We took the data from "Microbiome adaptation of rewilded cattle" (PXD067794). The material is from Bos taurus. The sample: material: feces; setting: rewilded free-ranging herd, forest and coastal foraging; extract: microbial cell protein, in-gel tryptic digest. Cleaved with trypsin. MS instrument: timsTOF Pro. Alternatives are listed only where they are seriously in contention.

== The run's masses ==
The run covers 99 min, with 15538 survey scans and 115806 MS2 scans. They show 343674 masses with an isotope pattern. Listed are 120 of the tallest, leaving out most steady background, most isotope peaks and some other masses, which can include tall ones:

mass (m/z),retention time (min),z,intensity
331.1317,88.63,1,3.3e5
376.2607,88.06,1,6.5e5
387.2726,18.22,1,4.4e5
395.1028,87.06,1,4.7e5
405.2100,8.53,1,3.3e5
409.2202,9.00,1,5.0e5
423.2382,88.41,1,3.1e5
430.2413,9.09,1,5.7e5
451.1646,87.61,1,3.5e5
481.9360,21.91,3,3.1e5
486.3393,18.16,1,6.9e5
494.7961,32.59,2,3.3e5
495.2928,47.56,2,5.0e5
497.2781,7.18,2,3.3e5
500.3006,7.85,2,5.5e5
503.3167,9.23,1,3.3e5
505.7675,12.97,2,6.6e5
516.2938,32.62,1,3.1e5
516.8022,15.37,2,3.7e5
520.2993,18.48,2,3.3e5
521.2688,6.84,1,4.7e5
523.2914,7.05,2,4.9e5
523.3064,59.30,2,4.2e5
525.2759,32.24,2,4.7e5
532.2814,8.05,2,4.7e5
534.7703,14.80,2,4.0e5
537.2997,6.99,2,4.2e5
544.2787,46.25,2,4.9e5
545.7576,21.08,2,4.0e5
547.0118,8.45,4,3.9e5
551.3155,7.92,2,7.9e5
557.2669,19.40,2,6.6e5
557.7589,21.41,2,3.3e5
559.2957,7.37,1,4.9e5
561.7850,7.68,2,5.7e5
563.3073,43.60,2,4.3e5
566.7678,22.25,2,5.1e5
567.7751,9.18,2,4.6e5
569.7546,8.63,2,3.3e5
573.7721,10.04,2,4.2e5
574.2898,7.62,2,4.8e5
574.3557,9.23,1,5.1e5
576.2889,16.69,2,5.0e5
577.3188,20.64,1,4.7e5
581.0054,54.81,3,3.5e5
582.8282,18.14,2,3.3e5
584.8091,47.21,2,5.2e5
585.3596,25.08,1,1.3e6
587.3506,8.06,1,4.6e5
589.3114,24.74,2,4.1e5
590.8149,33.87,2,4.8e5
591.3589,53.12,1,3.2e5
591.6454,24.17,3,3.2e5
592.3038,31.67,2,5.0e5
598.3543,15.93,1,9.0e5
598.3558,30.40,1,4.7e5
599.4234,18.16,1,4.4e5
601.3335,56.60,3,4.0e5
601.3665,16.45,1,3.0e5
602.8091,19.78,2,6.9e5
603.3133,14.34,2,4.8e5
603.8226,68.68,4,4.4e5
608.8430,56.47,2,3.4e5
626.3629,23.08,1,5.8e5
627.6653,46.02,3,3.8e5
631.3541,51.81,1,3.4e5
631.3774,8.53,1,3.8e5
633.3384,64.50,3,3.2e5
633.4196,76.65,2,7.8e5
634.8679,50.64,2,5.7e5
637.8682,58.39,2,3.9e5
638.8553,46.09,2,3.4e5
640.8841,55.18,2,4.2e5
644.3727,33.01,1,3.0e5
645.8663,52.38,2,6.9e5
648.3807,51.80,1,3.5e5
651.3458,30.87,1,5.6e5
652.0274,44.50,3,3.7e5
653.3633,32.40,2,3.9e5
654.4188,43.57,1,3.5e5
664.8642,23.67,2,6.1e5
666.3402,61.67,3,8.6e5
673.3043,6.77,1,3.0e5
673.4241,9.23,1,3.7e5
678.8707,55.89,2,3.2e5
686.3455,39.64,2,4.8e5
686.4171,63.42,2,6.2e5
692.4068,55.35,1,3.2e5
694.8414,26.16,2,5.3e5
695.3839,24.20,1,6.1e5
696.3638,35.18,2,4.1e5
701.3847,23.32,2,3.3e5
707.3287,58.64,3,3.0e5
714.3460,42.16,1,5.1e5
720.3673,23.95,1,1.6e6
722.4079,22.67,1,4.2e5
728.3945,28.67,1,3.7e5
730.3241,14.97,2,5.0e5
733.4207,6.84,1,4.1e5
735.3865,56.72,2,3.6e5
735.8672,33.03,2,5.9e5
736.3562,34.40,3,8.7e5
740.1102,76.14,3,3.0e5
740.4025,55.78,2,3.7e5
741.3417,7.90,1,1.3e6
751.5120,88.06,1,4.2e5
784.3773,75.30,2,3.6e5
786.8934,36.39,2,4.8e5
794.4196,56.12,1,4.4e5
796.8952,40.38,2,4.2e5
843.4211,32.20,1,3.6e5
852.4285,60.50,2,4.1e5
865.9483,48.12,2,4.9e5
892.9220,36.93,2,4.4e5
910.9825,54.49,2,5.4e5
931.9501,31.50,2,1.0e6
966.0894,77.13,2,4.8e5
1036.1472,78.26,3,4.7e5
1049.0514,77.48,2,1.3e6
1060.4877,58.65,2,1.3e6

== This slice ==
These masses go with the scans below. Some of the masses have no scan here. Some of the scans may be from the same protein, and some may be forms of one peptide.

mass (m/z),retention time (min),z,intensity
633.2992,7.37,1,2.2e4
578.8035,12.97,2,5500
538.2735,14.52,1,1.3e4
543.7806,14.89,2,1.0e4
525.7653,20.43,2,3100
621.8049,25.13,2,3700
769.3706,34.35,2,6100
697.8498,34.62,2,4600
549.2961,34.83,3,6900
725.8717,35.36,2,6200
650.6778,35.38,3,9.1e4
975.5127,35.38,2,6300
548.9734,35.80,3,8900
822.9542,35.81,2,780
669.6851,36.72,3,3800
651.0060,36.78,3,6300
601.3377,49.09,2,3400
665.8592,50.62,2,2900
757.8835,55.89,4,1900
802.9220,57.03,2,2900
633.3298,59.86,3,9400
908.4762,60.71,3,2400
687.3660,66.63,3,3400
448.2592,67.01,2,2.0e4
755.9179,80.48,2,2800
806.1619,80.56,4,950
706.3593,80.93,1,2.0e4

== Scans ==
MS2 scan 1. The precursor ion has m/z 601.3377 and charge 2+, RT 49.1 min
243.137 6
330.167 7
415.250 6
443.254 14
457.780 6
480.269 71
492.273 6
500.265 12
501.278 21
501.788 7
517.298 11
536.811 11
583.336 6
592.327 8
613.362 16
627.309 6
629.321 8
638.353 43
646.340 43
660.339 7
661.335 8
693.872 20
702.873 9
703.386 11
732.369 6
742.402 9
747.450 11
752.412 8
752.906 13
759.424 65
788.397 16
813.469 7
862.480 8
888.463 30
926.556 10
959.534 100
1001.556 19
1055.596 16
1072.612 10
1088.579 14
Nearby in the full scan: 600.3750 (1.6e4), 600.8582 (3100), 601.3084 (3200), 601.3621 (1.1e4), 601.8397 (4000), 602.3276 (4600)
Assignments: y4 517.298, y5 +E 646.340, y6 +I 759.424, y7 +E 888.463, y8 +L 1001.556, y8^2 501.278, y9 +S 1088.579, b4 443.254, b7 +IEK 813.469, b8 +L 926.556, b9 +E 1055.596, y4-NH3 500.265, y5-NH3 629.321, y6-NH3 742.402, y8-H2O^2 492.273, precursor-H2O^2 592.327, int. SLE 330.167
Suggested sequence: LSLEIEKLEQ
Probability correct: 99%

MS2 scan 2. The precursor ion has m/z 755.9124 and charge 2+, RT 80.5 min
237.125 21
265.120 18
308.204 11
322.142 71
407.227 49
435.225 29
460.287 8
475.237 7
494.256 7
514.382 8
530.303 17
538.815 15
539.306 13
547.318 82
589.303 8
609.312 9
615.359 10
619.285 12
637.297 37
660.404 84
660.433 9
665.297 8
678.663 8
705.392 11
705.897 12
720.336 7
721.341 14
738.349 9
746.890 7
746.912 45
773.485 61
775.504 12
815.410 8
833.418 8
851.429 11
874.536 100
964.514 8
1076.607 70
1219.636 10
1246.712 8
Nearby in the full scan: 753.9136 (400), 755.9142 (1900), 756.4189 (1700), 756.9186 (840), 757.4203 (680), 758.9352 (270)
Assignments: y4 460.287, y5 +S 547.318, y6 +L 660.404, y7 +L 773.485, y8 +T 874.536, y9 +W(ox) 1076.607, y9^2 538.815, y11 +GI 1246.712, y12^2 +Y 705.392, b2 +TY 265.120, b3 +G 322.142, b4 +I 435.225, b5 +W(ox) 637.297, b6 +T 738.349, b7 +L 851.429, b8 +L 964.514, b5-H2O 619.285, b6-H2O 720.336, b7-H2O 833.418, b11-H2O 1219.636, a2 237.125, a4 407.227, precursor-H2O^2 746.912, y12^2 M+1 705.897
Suggested sequence: TYGIW(ox)TLLSSVVR
Probability correct: 90%

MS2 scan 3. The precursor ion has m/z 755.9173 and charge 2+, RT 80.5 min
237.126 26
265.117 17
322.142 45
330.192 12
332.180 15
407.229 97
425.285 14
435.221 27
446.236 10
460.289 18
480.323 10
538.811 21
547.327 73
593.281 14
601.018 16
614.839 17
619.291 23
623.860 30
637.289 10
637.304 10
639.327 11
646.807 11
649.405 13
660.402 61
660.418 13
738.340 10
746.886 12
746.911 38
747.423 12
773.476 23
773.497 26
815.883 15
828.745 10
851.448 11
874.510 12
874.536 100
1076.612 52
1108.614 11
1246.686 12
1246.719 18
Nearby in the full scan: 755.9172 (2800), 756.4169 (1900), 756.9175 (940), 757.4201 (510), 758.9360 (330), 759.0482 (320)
The same precursor as scan 2 and at about the same time. The peaks in common include scan 2's y4, y5, y6, y7, y8, y9, y9^2 and y11.
Assignments: y4 460.289, y5 +S 547.327, y6 +L 660.402, y7 +L 773.497, y8 +T 874.536, y9 +W(ox) 1076.612, y9^2 538.811, y11 +GI 1246.719, y11^2 623.860, b2 +TY 265.117, b3 +G 322.142, b4 +I 435.221, b5 +W(ox) 637.304, b6 +T 738.340, b5-H2O 619.291, a2 237.126, a4 407.229, precursor-H2O^2 746.911
Suggested sequence: TYGIW(ox)TLLSSVVR
Probability correct: 90%

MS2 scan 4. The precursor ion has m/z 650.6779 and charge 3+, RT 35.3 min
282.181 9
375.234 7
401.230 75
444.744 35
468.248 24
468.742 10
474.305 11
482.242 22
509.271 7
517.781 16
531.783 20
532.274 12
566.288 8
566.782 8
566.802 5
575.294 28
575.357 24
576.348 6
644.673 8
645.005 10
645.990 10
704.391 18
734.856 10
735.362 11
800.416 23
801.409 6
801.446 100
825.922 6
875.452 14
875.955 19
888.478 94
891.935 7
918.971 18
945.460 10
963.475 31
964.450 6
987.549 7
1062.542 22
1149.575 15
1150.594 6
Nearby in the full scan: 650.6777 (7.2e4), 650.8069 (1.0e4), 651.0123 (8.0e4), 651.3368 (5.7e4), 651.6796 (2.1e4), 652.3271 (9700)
Assignments: y3 +TVR 375.234, y4 +V 474.305, y5 +T 575.357, y6 +E 704.391, y7 +P 801.446, y7^2 401.230, y8 +S 888.478, y8^2 444.744, y9 +V 987.549, y10 +Y 1150.594, y14^2 825.922, y15^2 +V 875.452, y16^2 +S 918.971, b7 800.416, b8 +Y 963.475, b8^2 482.242, b9 +V 1062.542, b9^2 531.783, b10 +S 1149.575, b10^2 575.294, y10-H2O^2 566.802, b3-H2O 282.181, b8-H2O 945.460, b10-H2O^2 566.288, b10-NH3^2 566.782, precursor-H2O^3 644.673, precursor-NH3^3 645.005, y15^2 M+1 875.955
Suggested sequence: LSVEKDQYVSPETVTVR
Probability correct: 99%

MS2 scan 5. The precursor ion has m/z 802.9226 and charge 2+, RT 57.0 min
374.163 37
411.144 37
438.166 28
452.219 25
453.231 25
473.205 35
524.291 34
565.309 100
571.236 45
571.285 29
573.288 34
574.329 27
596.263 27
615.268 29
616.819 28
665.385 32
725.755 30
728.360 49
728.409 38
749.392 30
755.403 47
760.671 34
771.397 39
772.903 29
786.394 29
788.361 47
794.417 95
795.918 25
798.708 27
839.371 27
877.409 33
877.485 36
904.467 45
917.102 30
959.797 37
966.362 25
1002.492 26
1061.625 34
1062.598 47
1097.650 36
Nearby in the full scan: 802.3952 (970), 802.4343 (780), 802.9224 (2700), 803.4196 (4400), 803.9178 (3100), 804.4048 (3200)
Assignments: y3 +YNR 452.219, y4 +L 565.309, y7 +QAI 877.485, y9 +AL 1061.625, b5 473.205, b7 +AA 615.268, b8 +L 728.360, precursor-NH3^2 794.417
Suggested sequence: ADANTAALQAILYNR
Probability correct: 90%

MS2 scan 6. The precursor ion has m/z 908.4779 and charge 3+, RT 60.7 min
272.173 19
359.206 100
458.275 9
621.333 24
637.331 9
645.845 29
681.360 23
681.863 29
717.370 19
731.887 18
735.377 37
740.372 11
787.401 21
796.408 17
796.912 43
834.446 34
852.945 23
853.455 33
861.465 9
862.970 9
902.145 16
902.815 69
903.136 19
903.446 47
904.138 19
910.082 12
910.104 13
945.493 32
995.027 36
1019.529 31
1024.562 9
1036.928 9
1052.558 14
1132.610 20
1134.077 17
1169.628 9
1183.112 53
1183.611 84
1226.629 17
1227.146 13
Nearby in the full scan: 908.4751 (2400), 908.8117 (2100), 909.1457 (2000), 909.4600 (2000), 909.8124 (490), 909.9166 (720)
Assignments: y4 458.275, y9 1019.529, y10 +I 1132.610, b14^2 796.408, b15^2 +I 852.945, b14-H2O^2 787.401
Suggested sequence: NLGDQW(kyn)HKGIPIEVIPMAYVPVSR
Probability correct: 30%

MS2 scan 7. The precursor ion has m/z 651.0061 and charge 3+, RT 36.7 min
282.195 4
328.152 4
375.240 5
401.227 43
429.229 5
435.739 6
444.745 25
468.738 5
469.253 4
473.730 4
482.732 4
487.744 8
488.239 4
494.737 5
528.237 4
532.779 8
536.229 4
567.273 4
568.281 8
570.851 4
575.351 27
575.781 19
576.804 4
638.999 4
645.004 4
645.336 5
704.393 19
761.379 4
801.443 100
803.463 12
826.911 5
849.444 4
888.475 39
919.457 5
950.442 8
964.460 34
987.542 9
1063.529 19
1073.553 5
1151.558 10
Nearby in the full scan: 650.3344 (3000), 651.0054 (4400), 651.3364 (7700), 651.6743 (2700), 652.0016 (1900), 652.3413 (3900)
Relative to scan 4, the neutral mass is about 0.98 Da heavier. Shared peaks include that scan's y3, y5, y6, y7, y7^2, y8, y8^2 and y9. Shifted by that mass, divided by the ion's charge: that scan's b8 to 964.460, b8^2 to 482.732, b9 to 1063.529, b10^2 to 575.781, y16^2 to 919.457.
Assignments: y3 +TVR 375.240, y5 +TV 575.351, y6 +E 704.393, y7 +P 801.443, y7^2 401.227, y8 +S 888.475, y8^2 444.745, y9 +V 987.542, y16^2 919.457, b4 429.229, b8 964.460, b8^2 482.732, b9 +V 1063.529, b10^2 +S 575.781, y8-H2O^2 435.739, b8-H2O^2 473.730, b10-NH3^2 567.273, precursor-H2O^3 645.004, precursor-NH3^3 645.336, int. PET 328.152
Suggested sequence: LSVEKDQ(deam)YVSPETVTVR
Probability correct: 90%

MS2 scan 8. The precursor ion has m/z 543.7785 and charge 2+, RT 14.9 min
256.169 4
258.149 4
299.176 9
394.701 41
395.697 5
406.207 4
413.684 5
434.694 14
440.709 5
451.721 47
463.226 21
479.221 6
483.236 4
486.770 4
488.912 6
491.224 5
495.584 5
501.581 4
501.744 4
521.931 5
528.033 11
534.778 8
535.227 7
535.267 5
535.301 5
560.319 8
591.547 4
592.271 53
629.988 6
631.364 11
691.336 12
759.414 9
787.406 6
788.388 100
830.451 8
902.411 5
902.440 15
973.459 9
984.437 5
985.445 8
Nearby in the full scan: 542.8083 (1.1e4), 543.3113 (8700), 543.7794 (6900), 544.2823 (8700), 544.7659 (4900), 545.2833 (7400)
Assignments: y4 406.207, y5 +G 463.226, y6 +E 592.271, y7 +V 691.336, y8 +P 788.388, y8^2 394.701, y9 +N 902.440, y9^2 451.721, y10 +A 973.459, b3 +IAN 299.176, precursor-H2O^2 534.778, precursor-NH3^2 535.267
Suggested sequence: IANPVEGSSGR
Probability correct: 99%

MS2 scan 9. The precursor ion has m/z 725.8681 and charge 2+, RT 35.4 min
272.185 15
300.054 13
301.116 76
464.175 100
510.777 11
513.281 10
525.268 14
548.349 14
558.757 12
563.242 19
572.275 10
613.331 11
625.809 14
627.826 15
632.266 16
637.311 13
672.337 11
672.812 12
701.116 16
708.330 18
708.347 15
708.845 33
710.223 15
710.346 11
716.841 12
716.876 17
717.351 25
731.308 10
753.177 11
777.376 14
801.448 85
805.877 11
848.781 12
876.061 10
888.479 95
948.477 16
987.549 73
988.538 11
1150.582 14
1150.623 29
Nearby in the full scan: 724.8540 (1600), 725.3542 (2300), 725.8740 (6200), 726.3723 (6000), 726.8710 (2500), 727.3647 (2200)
Assignments: y7 801.448, y8 +S 888.479, y9 +V 987.549, y10 +Y 1150.623, b2 +(cam)-DQ 301.116, b3 +Y 464.175, b4 +V 563.242, b5-H2O 632.266, precursor-NH3^2 717.351
Suggested sequence: (cam)-DQYVSPETVTVR
Probability correct: 35%

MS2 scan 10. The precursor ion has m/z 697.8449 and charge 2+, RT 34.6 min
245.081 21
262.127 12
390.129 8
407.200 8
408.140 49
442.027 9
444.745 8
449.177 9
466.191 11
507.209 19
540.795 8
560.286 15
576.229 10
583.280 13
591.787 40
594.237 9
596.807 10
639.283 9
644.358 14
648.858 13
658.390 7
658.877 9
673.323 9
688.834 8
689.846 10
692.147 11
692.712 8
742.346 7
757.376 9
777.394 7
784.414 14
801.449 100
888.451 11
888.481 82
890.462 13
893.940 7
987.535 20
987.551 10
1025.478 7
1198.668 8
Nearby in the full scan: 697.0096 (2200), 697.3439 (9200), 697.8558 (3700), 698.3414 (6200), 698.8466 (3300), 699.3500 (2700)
Against scan 7, the neutral mass is about 556.32 Da lighter. Recurring here: that scan's y7, y8, y8^2 and y9. Moved by the same mass: scan 7's b8 to 408.140 (b3 here), b9 to 507.209 (b4 here).
Assignments: y7 801.449, y8 +S 888.481, y8^2 444.745, y9 +V 987.551, b2 +DQ(deam) 245.081, b3 +Y 408.140, b4 +V 507.209, b5 +S 594.237, y7-NH3 784.414, b3-H2O 390.129, b5-H2O 576.229, precursor-H2O^2 688.834
Suggested sequence: DQ(deam)YVSPETVTVR
Probability correct: 75%

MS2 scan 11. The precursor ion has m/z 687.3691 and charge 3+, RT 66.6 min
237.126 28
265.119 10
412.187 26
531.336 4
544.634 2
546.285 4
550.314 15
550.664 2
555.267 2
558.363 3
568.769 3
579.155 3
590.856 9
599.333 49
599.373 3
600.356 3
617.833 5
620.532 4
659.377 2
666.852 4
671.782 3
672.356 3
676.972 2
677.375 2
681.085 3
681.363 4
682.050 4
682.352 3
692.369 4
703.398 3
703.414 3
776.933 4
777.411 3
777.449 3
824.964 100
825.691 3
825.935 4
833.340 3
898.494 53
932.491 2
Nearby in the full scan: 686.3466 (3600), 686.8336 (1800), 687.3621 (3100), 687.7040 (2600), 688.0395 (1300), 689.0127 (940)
Assignments: y6 558.363, y12^2 590.856, y16^2 824.964, y16^3 550.314, y17^2 +F 898.494, y17^3 599.333, b2 +TY 265.119, b3 +F 412.187, a2 237.126, precursor-H2O^3 681.363
Suggested sequence: TYFPFSHPGLNQLAAVVAK
Probability correct: 90%

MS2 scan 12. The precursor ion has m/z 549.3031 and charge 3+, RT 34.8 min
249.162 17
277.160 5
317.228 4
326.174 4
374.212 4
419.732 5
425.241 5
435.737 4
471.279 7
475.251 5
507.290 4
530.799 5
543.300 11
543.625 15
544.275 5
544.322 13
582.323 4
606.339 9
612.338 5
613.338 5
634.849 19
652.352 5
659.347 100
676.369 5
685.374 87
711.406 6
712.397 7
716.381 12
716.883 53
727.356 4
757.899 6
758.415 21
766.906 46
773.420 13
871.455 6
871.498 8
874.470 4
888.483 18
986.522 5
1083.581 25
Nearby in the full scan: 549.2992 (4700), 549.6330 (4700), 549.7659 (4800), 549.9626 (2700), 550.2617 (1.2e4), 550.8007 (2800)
Assignments: y3 +QAR 374.212, y5 +GL 544.322, y6 +N(deam) 659.347, y7 +V 758.415, y8 +L 871.498, y9 +D 986.522, y10 +P 1083.581, y11^2 +K 606.339, y12^2 +G 634.849, y13^2 +T 685.374, y14^2 +Y 766.906, b8 888.483, y13-H2O^2 676.369, y14-H2O^2 757.899, b8-NH3 871.455, b8-H2O^2 435.737, a2 249.162, precursor-H2O^3 543.300, precursor-NH3^3 543.625, int. PDLV 425.241
Suggested sequence: LYTGKPDLVN(deam)GLQAR
Probability correct: 99%

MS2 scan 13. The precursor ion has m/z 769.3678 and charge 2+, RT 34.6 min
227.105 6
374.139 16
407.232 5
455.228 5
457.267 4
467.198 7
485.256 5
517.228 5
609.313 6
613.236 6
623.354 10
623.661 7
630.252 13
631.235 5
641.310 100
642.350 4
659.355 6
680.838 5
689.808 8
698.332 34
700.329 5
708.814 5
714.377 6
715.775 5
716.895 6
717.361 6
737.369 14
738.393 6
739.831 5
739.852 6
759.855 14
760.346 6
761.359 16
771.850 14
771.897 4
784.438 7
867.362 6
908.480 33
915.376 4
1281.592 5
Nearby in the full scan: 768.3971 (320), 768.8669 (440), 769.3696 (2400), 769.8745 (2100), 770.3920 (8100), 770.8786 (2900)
Assignments: y5 623.354, y8 +PTS 908.480, y11 +PEM(ox) 1281.592, y11^2 641.310, y12^2 +N 698.332, b6 630.252, b9 +PTS 915.376, y11-CH4SO^2 609.313, y12-NH3^2 689.808, b6-NH3 613.236, precursor-CH4SO^2 737.369, int. PEM(ox) 374.139
Suggested sequence: AANPEM(ox)PTSFTLSR
Probability correct: 90%

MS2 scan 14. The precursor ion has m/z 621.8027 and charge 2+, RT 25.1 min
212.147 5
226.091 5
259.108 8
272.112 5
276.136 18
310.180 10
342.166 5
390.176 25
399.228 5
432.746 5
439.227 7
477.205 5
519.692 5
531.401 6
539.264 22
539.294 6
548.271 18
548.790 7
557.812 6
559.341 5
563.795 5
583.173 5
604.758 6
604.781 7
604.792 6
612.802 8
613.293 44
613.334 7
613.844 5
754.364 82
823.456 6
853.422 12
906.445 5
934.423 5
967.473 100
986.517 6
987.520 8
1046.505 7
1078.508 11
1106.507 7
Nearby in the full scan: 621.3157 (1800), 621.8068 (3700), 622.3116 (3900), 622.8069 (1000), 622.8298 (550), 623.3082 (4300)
Assignments: y2 +YK 310.180, y3 +E 439.227, y6 +SEV 754.364, y7 +V 853.422, y8 +N 967.473, y9^2 +Q 548.271, b2 +FQ 276.136, b3 +N 390.176, y9-NH3 1078.508, y9-H2O^2 539.264, b2-NH3 259.108, precursor-H2O^2 612.802, precursor-NH3^2 613.293
Suggested sequence: FQNVSEVEYK
Probability correct: 99%

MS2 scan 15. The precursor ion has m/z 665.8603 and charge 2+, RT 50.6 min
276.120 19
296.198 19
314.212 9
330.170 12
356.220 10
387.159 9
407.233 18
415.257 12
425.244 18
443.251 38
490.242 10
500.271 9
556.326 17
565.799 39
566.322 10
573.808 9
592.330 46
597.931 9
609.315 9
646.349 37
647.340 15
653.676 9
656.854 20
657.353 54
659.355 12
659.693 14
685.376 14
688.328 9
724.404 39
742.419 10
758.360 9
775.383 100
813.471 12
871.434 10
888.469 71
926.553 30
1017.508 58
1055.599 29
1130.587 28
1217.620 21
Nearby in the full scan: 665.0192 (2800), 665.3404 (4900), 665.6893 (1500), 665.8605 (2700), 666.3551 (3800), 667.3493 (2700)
Relative to scan 1, this peptide measures about 129.05 Da heavier. The peaks in common include that scan's b4, b7, b8 and b9. Shifted by that mass: scan 1's y4 to 646.349 (y5 here), y5 to 775.383 (y6 here), y6 to 888.469 (y7 here), y7 to 1017.508 (y8 here), y8 to 1130.587 (y9 here).
Assignments: y2 +QE 276.120, y5 +KLE 646.349, y6 +E 775.383, y7 +I 888.469, y8 +E 1017.508, y9 +L 1130.587, y9^2 565.799, y10 +S 1217.620, y10^2 609.315, b3 +LSL 314.212, b4 +E 443.251, b5 +I 556.326, b6 +E 685.376, b7 +K 813.471, b7^2 407.233, b8 +L 926.553, b9 +E 1055.599, b10^2 +Q 592.330, y6-NH3 758.360, y7-NH3 871.434, b3-H2O 296.198, b4-H2O 425.244, a4 415.257, precursor-H2O^2 656.854, precursor-NH3^2 657.353, int. LEI 356.220, int. EIEK 500.271
Suggested sequence: LSLEIEKLEQE
Probability correct: 99%

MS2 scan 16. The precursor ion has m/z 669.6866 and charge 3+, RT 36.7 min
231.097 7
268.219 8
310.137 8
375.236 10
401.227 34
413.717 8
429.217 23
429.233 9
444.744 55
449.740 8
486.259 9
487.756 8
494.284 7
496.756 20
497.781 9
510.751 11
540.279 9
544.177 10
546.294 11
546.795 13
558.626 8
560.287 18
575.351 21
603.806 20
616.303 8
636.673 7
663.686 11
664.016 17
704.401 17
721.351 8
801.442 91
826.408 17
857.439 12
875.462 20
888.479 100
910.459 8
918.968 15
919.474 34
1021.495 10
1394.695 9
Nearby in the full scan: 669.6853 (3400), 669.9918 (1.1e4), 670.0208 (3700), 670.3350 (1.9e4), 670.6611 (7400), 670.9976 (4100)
Against scan 4, the neutral mass is about 57.03 Da heavier. Shared peaks include that scan's y5, y6, y7, y7^2, y8, y8^2, y15^2 and y16^2. Shifted by that mass, divided by the ion's charge: that scan's b7 to 857.439, b8^2 to 510.751, b9^2 to 560.287, b10^2 to 603.806.
Assignments: y3 +TVR 375.236, y5 +TV 575.351, y6 +E 704.401, y7 +P 801.442, y7^2 401.227, y8 +S 888.479, y8^2 444.744, y9^2 +V 494.284, y15^2 875.462, y16^2 +S 918.968, b4 486.259, b7 +KDQ 857.439, b7^2 429.217, b8^2 +Y 510.751, b9^2 +V 560.287, b10^2 +S 603.806, y16-NH3^2 910.459, precursor-H2O^3 663.686, precursor-NH3^3 664.016, int. ET 231.097
Suggested sequence: (cam)-LSVEKDQYVSPETVTVR
Probability correct: 80%

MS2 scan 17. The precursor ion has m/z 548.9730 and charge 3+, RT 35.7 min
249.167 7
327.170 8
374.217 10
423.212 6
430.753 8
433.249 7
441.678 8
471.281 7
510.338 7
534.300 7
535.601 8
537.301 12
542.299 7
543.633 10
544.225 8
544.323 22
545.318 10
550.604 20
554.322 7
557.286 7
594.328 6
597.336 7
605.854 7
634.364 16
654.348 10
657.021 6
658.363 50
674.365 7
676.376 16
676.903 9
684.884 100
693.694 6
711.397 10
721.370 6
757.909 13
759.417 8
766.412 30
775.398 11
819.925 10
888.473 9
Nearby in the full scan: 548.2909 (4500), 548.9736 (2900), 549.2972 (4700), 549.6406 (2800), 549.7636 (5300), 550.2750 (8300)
Against scan 12, the neutral mass is about 0.99 Da lighter. Shared peaks include that scan's b8, y3 and y5. Moved by the same mass, divided by the ion's charge: scan 12's y6 to 658.363, y11^2 to 605.854, y12^2 to 634.364, y13^2 to 684.884, y14^2 to 766.412.
Assignments: y3 +QAR 374.217, y5 +GL 544.323, y6 +N 658.363, y11^2 605.854, y12^2 +G 634.364, y13^2 +T 684.884, y14^2 +Y 766.412, b7 775.398, b8 +L 888.473, y11-NH3^2 597.336, y13-NH3^2 676.376, y14-NH3^2 757.909, b5-H2O 545.318, b10-H2O^2 542.299
Suggested sequence: LYTGKPDLVNGLQAR
Probability correct: 99%

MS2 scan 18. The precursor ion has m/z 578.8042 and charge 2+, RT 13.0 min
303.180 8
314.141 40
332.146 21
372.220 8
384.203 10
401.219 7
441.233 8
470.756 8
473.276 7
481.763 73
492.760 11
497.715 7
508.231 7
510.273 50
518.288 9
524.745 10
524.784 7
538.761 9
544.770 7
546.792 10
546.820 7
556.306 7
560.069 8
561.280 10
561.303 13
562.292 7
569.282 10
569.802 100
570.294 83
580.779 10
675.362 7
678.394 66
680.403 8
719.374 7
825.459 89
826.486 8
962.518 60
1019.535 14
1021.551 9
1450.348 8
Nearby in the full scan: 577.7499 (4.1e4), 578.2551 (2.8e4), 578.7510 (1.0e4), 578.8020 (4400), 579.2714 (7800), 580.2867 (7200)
Assignments: y2 +QR 303.180, y5 +VYI 678.394, y6 +F 825.459, y7 +H 962.518, y7^2 481.763, y8 +G 1019.535, y8^2 510.273, b3 +HGH 332.146, y4-NH3 562.292, precursor-H2O^2 569.802, precursor-NH3^2 570.294, int. HFV 384.203
Suggested sequence: HGHFVYIQR
Probability correct: 99%

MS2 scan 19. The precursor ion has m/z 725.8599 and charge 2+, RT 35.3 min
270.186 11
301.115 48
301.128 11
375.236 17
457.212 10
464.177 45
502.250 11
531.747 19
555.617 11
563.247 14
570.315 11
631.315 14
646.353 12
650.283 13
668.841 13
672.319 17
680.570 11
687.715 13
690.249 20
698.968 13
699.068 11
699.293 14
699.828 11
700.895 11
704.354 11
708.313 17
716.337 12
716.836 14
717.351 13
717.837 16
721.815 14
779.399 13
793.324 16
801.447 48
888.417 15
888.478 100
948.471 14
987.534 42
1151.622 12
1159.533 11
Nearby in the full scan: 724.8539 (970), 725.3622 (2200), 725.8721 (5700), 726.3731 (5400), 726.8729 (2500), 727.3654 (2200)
Assignments: y3 +TVR 375.236, y7 801.447, y8 +S 888.478, b2 +(cam)-DQ 301.115, b3 +Y 464.177, b4 +V 563.247, b5 +S 650.283, b10-H2O 1159.533, precursor-NH3^2 717.351
Suggested sequence: (cam)-DQYVSPETVTVR
Probability correct: 35%

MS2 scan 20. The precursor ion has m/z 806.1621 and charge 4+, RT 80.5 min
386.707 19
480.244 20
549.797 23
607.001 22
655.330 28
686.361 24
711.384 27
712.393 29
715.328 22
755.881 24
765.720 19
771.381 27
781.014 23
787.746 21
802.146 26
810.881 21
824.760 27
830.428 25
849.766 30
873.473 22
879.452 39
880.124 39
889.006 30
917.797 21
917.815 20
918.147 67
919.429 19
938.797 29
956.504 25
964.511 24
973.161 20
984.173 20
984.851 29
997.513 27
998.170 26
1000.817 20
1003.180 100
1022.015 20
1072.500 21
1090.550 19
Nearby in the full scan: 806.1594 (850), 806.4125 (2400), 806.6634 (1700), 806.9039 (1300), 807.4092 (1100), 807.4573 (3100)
Assignments: y7 771.381, y11^2 655.330, y18^3 711.384, y21^3 +EDL 830.428, y22^3 +F 879.452, y25^3 +SLN 984.173, y26^3 +G 1003.180, b10-H2O 1072.500
Suggested sequence: DVGSLNFEDLPLLKEELEVYFSPGHFAR
Probability correct: 90%

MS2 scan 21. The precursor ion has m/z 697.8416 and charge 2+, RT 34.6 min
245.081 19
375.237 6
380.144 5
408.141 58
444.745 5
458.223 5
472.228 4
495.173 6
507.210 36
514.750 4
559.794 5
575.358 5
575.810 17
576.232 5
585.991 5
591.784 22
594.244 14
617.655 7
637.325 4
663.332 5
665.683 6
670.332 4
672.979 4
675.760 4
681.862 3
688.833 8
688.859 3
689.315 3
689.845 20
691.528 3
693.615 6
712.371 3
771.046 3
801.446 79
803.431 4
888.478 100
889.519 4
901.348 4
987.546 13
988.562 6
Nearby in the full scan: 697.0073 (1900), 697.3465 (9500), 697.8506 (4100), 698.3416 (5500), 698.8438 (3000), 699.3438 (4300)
Relative to scan 7, the neutral mass is about 556.33 Da lighter. Shared peaks include scan 7's y3, y5, y7, y8, y8^2 and y9. Shifted by that mass: scan 7's b8 to 408.141 (b3 here), b9 to 507.210 (b4 here).
Assignments: y3 +TVR 375.237, y5 +TV 575.358, y7 +PE 801.446, y8 +S 888.478, y8^2 444.745, y9 +V 987.546, y10^2 +Y 575.810, b2 +DQ(deam) 245.081, b3 +Y 408.141, b4 +V 507.210, b5 +S 594.244, b5-H2O 576.232, a3 380.144, precursor-H2O^2 688.833
Suggested sequence: DQ(deam)YVSPETVTVR
Probability correct: 98%

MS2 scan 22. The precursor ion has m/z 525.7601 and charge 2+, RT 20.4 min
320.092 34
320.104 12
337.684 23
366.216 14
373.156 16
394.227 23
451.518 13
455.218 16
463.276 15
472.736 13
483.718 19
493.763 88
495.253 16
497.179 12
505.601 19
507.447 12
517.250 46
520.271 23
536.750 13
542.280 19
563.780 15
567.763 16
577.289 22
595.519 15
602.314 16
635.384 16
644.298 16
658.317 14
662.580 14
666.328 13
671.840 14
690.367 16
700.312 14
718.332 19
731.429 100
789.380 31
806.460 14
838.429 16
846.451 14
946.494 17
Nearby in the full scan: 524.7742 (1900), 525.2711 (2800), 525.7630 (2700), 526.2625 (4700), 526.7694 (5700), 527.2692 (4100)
Assignments: y7 731.429, y7^2 366.216, y8 +D 846.451, b3 +M(ox)GD 320.092, precursor-CH4SO^2 493.763, precursor-NH3^2 517.250
Suggested sequence: M(ox)GDPTSLVSK
Probability correct: 60%

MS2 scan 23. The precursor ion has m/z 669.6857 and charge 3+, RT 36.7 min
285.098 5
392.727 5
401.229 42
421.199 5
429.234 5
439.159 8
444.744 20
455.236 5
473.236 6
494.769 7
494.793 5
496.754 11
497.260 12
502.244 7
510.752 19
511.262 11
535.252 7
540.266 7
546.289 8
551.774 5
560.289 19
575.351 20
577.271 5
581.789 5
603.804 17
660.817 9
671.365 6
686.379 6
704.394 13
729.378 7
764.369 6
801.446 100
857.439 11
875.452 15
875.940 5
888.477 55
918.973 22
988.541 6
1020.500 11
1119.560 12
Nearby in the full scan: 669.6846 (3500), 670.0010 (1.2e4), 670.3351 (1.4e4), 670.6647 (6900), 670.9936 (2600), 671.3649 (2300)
Against scan 4, the neutral mass is about 57.02 Da heavier. Recurring here: that scan's y5, y6, y7, y7^2, y8, y8^2, y15^2 and y16^2. Moved by the same mass, divided by the ion's charge: scan 4's b7 to 857.439, b8 to 1020.500, b8^2 to 510.752, b9 to 1119.560, b9^2 to 560.289.
Assignments: y5 575.351, y6 +E 704.394, y7 +P 801.446, y7^2 401.229, y8 +S 888.477, y8^2 444.744, y15^2 875.452, y16^2 +S 918.973, b6 729.378, b7 +Q 857.439, b8 +Y 1020.500, b8^2 510.752, b9 +V 1119.560, b9^2 560.289, b10^2 +S 603.804, y6-H2O 686.379, b8-NH3^2 502.244, b9-NH3^2 551.774, int. KDQY 535.252
Suggested sequence: (cam)-LSVEKDQYVSPETVTVR
Probability correct: 70%

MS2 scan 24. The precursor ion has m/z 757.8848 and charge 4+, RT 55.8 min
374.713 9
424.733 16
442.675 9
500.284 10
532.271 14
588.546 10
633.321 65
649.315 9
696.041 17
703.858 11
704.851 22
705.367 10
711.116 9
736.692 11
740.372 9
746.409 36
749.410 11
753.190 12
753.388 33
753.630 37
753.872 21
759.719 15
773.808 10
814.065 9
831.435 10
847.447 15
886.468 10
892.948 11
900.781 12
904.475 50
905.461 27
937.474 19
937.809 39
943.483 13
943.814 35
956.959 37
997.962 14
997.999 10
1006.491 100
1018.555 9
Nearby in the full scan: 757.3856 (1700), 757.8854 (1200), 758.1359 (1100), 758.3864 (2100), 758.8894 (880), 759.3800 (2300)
Assignments: y5 532.271, y6 +T 633.321, y7 +L 746.409, y8 +T 847.447, y9 +G 904.475, y25^3 900.781, y26^3 +Q 943.483, b17^2 956.959, b18^2 +V 1006.491, y9-H2O 886.468, y10-H2O^2 500.284, b18-NH3^2 997.962, precursor-H2O^4 753.388, precursor-NH3^4 753.630, y26^3 M+1 943.814
Suggested sequence: SIQELNHGLAESDKNFEVLGTLTNSSPK
Probability correct: 90%

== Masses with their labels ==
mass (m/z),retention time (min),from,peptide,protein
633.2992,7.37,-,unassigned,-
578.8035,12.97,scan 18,HGHFVYIQR,Sushi domain-containing protein (G3N0S9)
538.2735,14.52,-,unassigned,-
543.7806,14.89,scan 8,IANPVEGSSGR,PCBP1
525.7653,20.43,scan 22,M(ox)GDPTSLVSK (uncertain),"RZ-type domain-containing protein (A0ABI0NQ81), if the peptide is right"
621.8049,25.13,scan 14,FQNVSEVEYK,RZ-type domain-containing protein (A0ABI0NQ81)
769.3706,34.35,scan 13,AANPEM(ox)PTSFTLSR,GDPD3
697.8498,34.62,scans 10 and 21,DQ(deam)YVSPETVTVR,Sushi domain-containing protein (G3N0S9)
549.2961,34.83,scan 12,LYTGKPDLVN(deam)GLQAR,ERG28
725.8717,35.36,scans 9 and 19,(cam)-DQYVSPETVTVR (only a guess),"Sushi domain-containing protein (G3N0S9), if the peptide is right"
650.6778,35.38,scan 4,LSVEKDQYVSPETVTVR,Sushi domain-containing protein (G3N0S9)
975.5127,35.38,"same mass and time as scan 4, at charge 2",LSVEKDQYVSPETVTVR,Sushi domain-containing protein (G3N0S9)
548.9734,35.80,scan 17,LYTGKPDLVNGLQAR,ERG28
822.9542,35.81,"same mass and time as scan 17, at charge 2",LYTGKPDLVNGLQAR,ERG28
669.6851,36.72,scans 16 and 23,(cam)-LSVEKDQYVSPETVTVR (uncertain),"Sushi domain-containing protein (G3N0S9), if the peptide is right"
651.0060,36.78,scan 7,LSVEKDQ(deam)YVSPETVTVR,Sushi domain-containing protein (G3N0S9)
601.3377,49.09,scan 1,LSLEIEKLEQ,Sushi domain-containing protein (G3N0S9)
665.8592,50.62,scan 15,LSLEIEKLEQE,Sushi domain-containing protein (G3N0S9)
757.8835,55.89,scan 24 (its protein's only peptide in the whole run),SIQELNHGLAESDKNFEVLGTLTNSSPK,CLRN3 (rests on one peptide)
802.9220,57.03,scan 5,ADANTAALQAILYNR,MT-ND5
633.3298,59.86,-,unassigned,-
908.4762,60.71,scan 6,NLGDQW(kyn)HKGIPIEVIPMAYVPVSR (only a guess),"RPIA, if the peptide is right"
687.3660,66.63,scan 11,TYFPFSHPGLNQLAAVVAK,GDPD3
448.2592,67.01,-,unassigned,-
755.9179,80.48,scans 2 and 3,TYGIW(ox)TLLSSVVR,ERG28
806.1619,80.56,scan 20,DVGSLNFEDLPLLKEELEVYFSPGHFAR,GDPD3
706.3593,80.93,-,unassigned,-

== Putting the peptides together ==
- Scans 1, 4, 7, 15, 18 and 21: 5 peptides of Sushi domain-containing protein (G3N0S9). These scans cover residues 35-43, 95-111 and 175-185 of its 192 residues. Scans 9, 10, 16, 19 and 23 may belong here too.
- Scans 2, 3, 12 and 17: 2 peptides of Chromosome 14 open reading frame 1 ortholog (ERG28, Q3T018). These scans cover residues 37-64 of its 140 residues.
- Scans 11, 13 and 20: 3 peptides of Lysophospholipase D GDPD3 (GDPD3, E1BJ80). These scans cover residues 99-126, 190-203 and 237-255 of its 318 residues.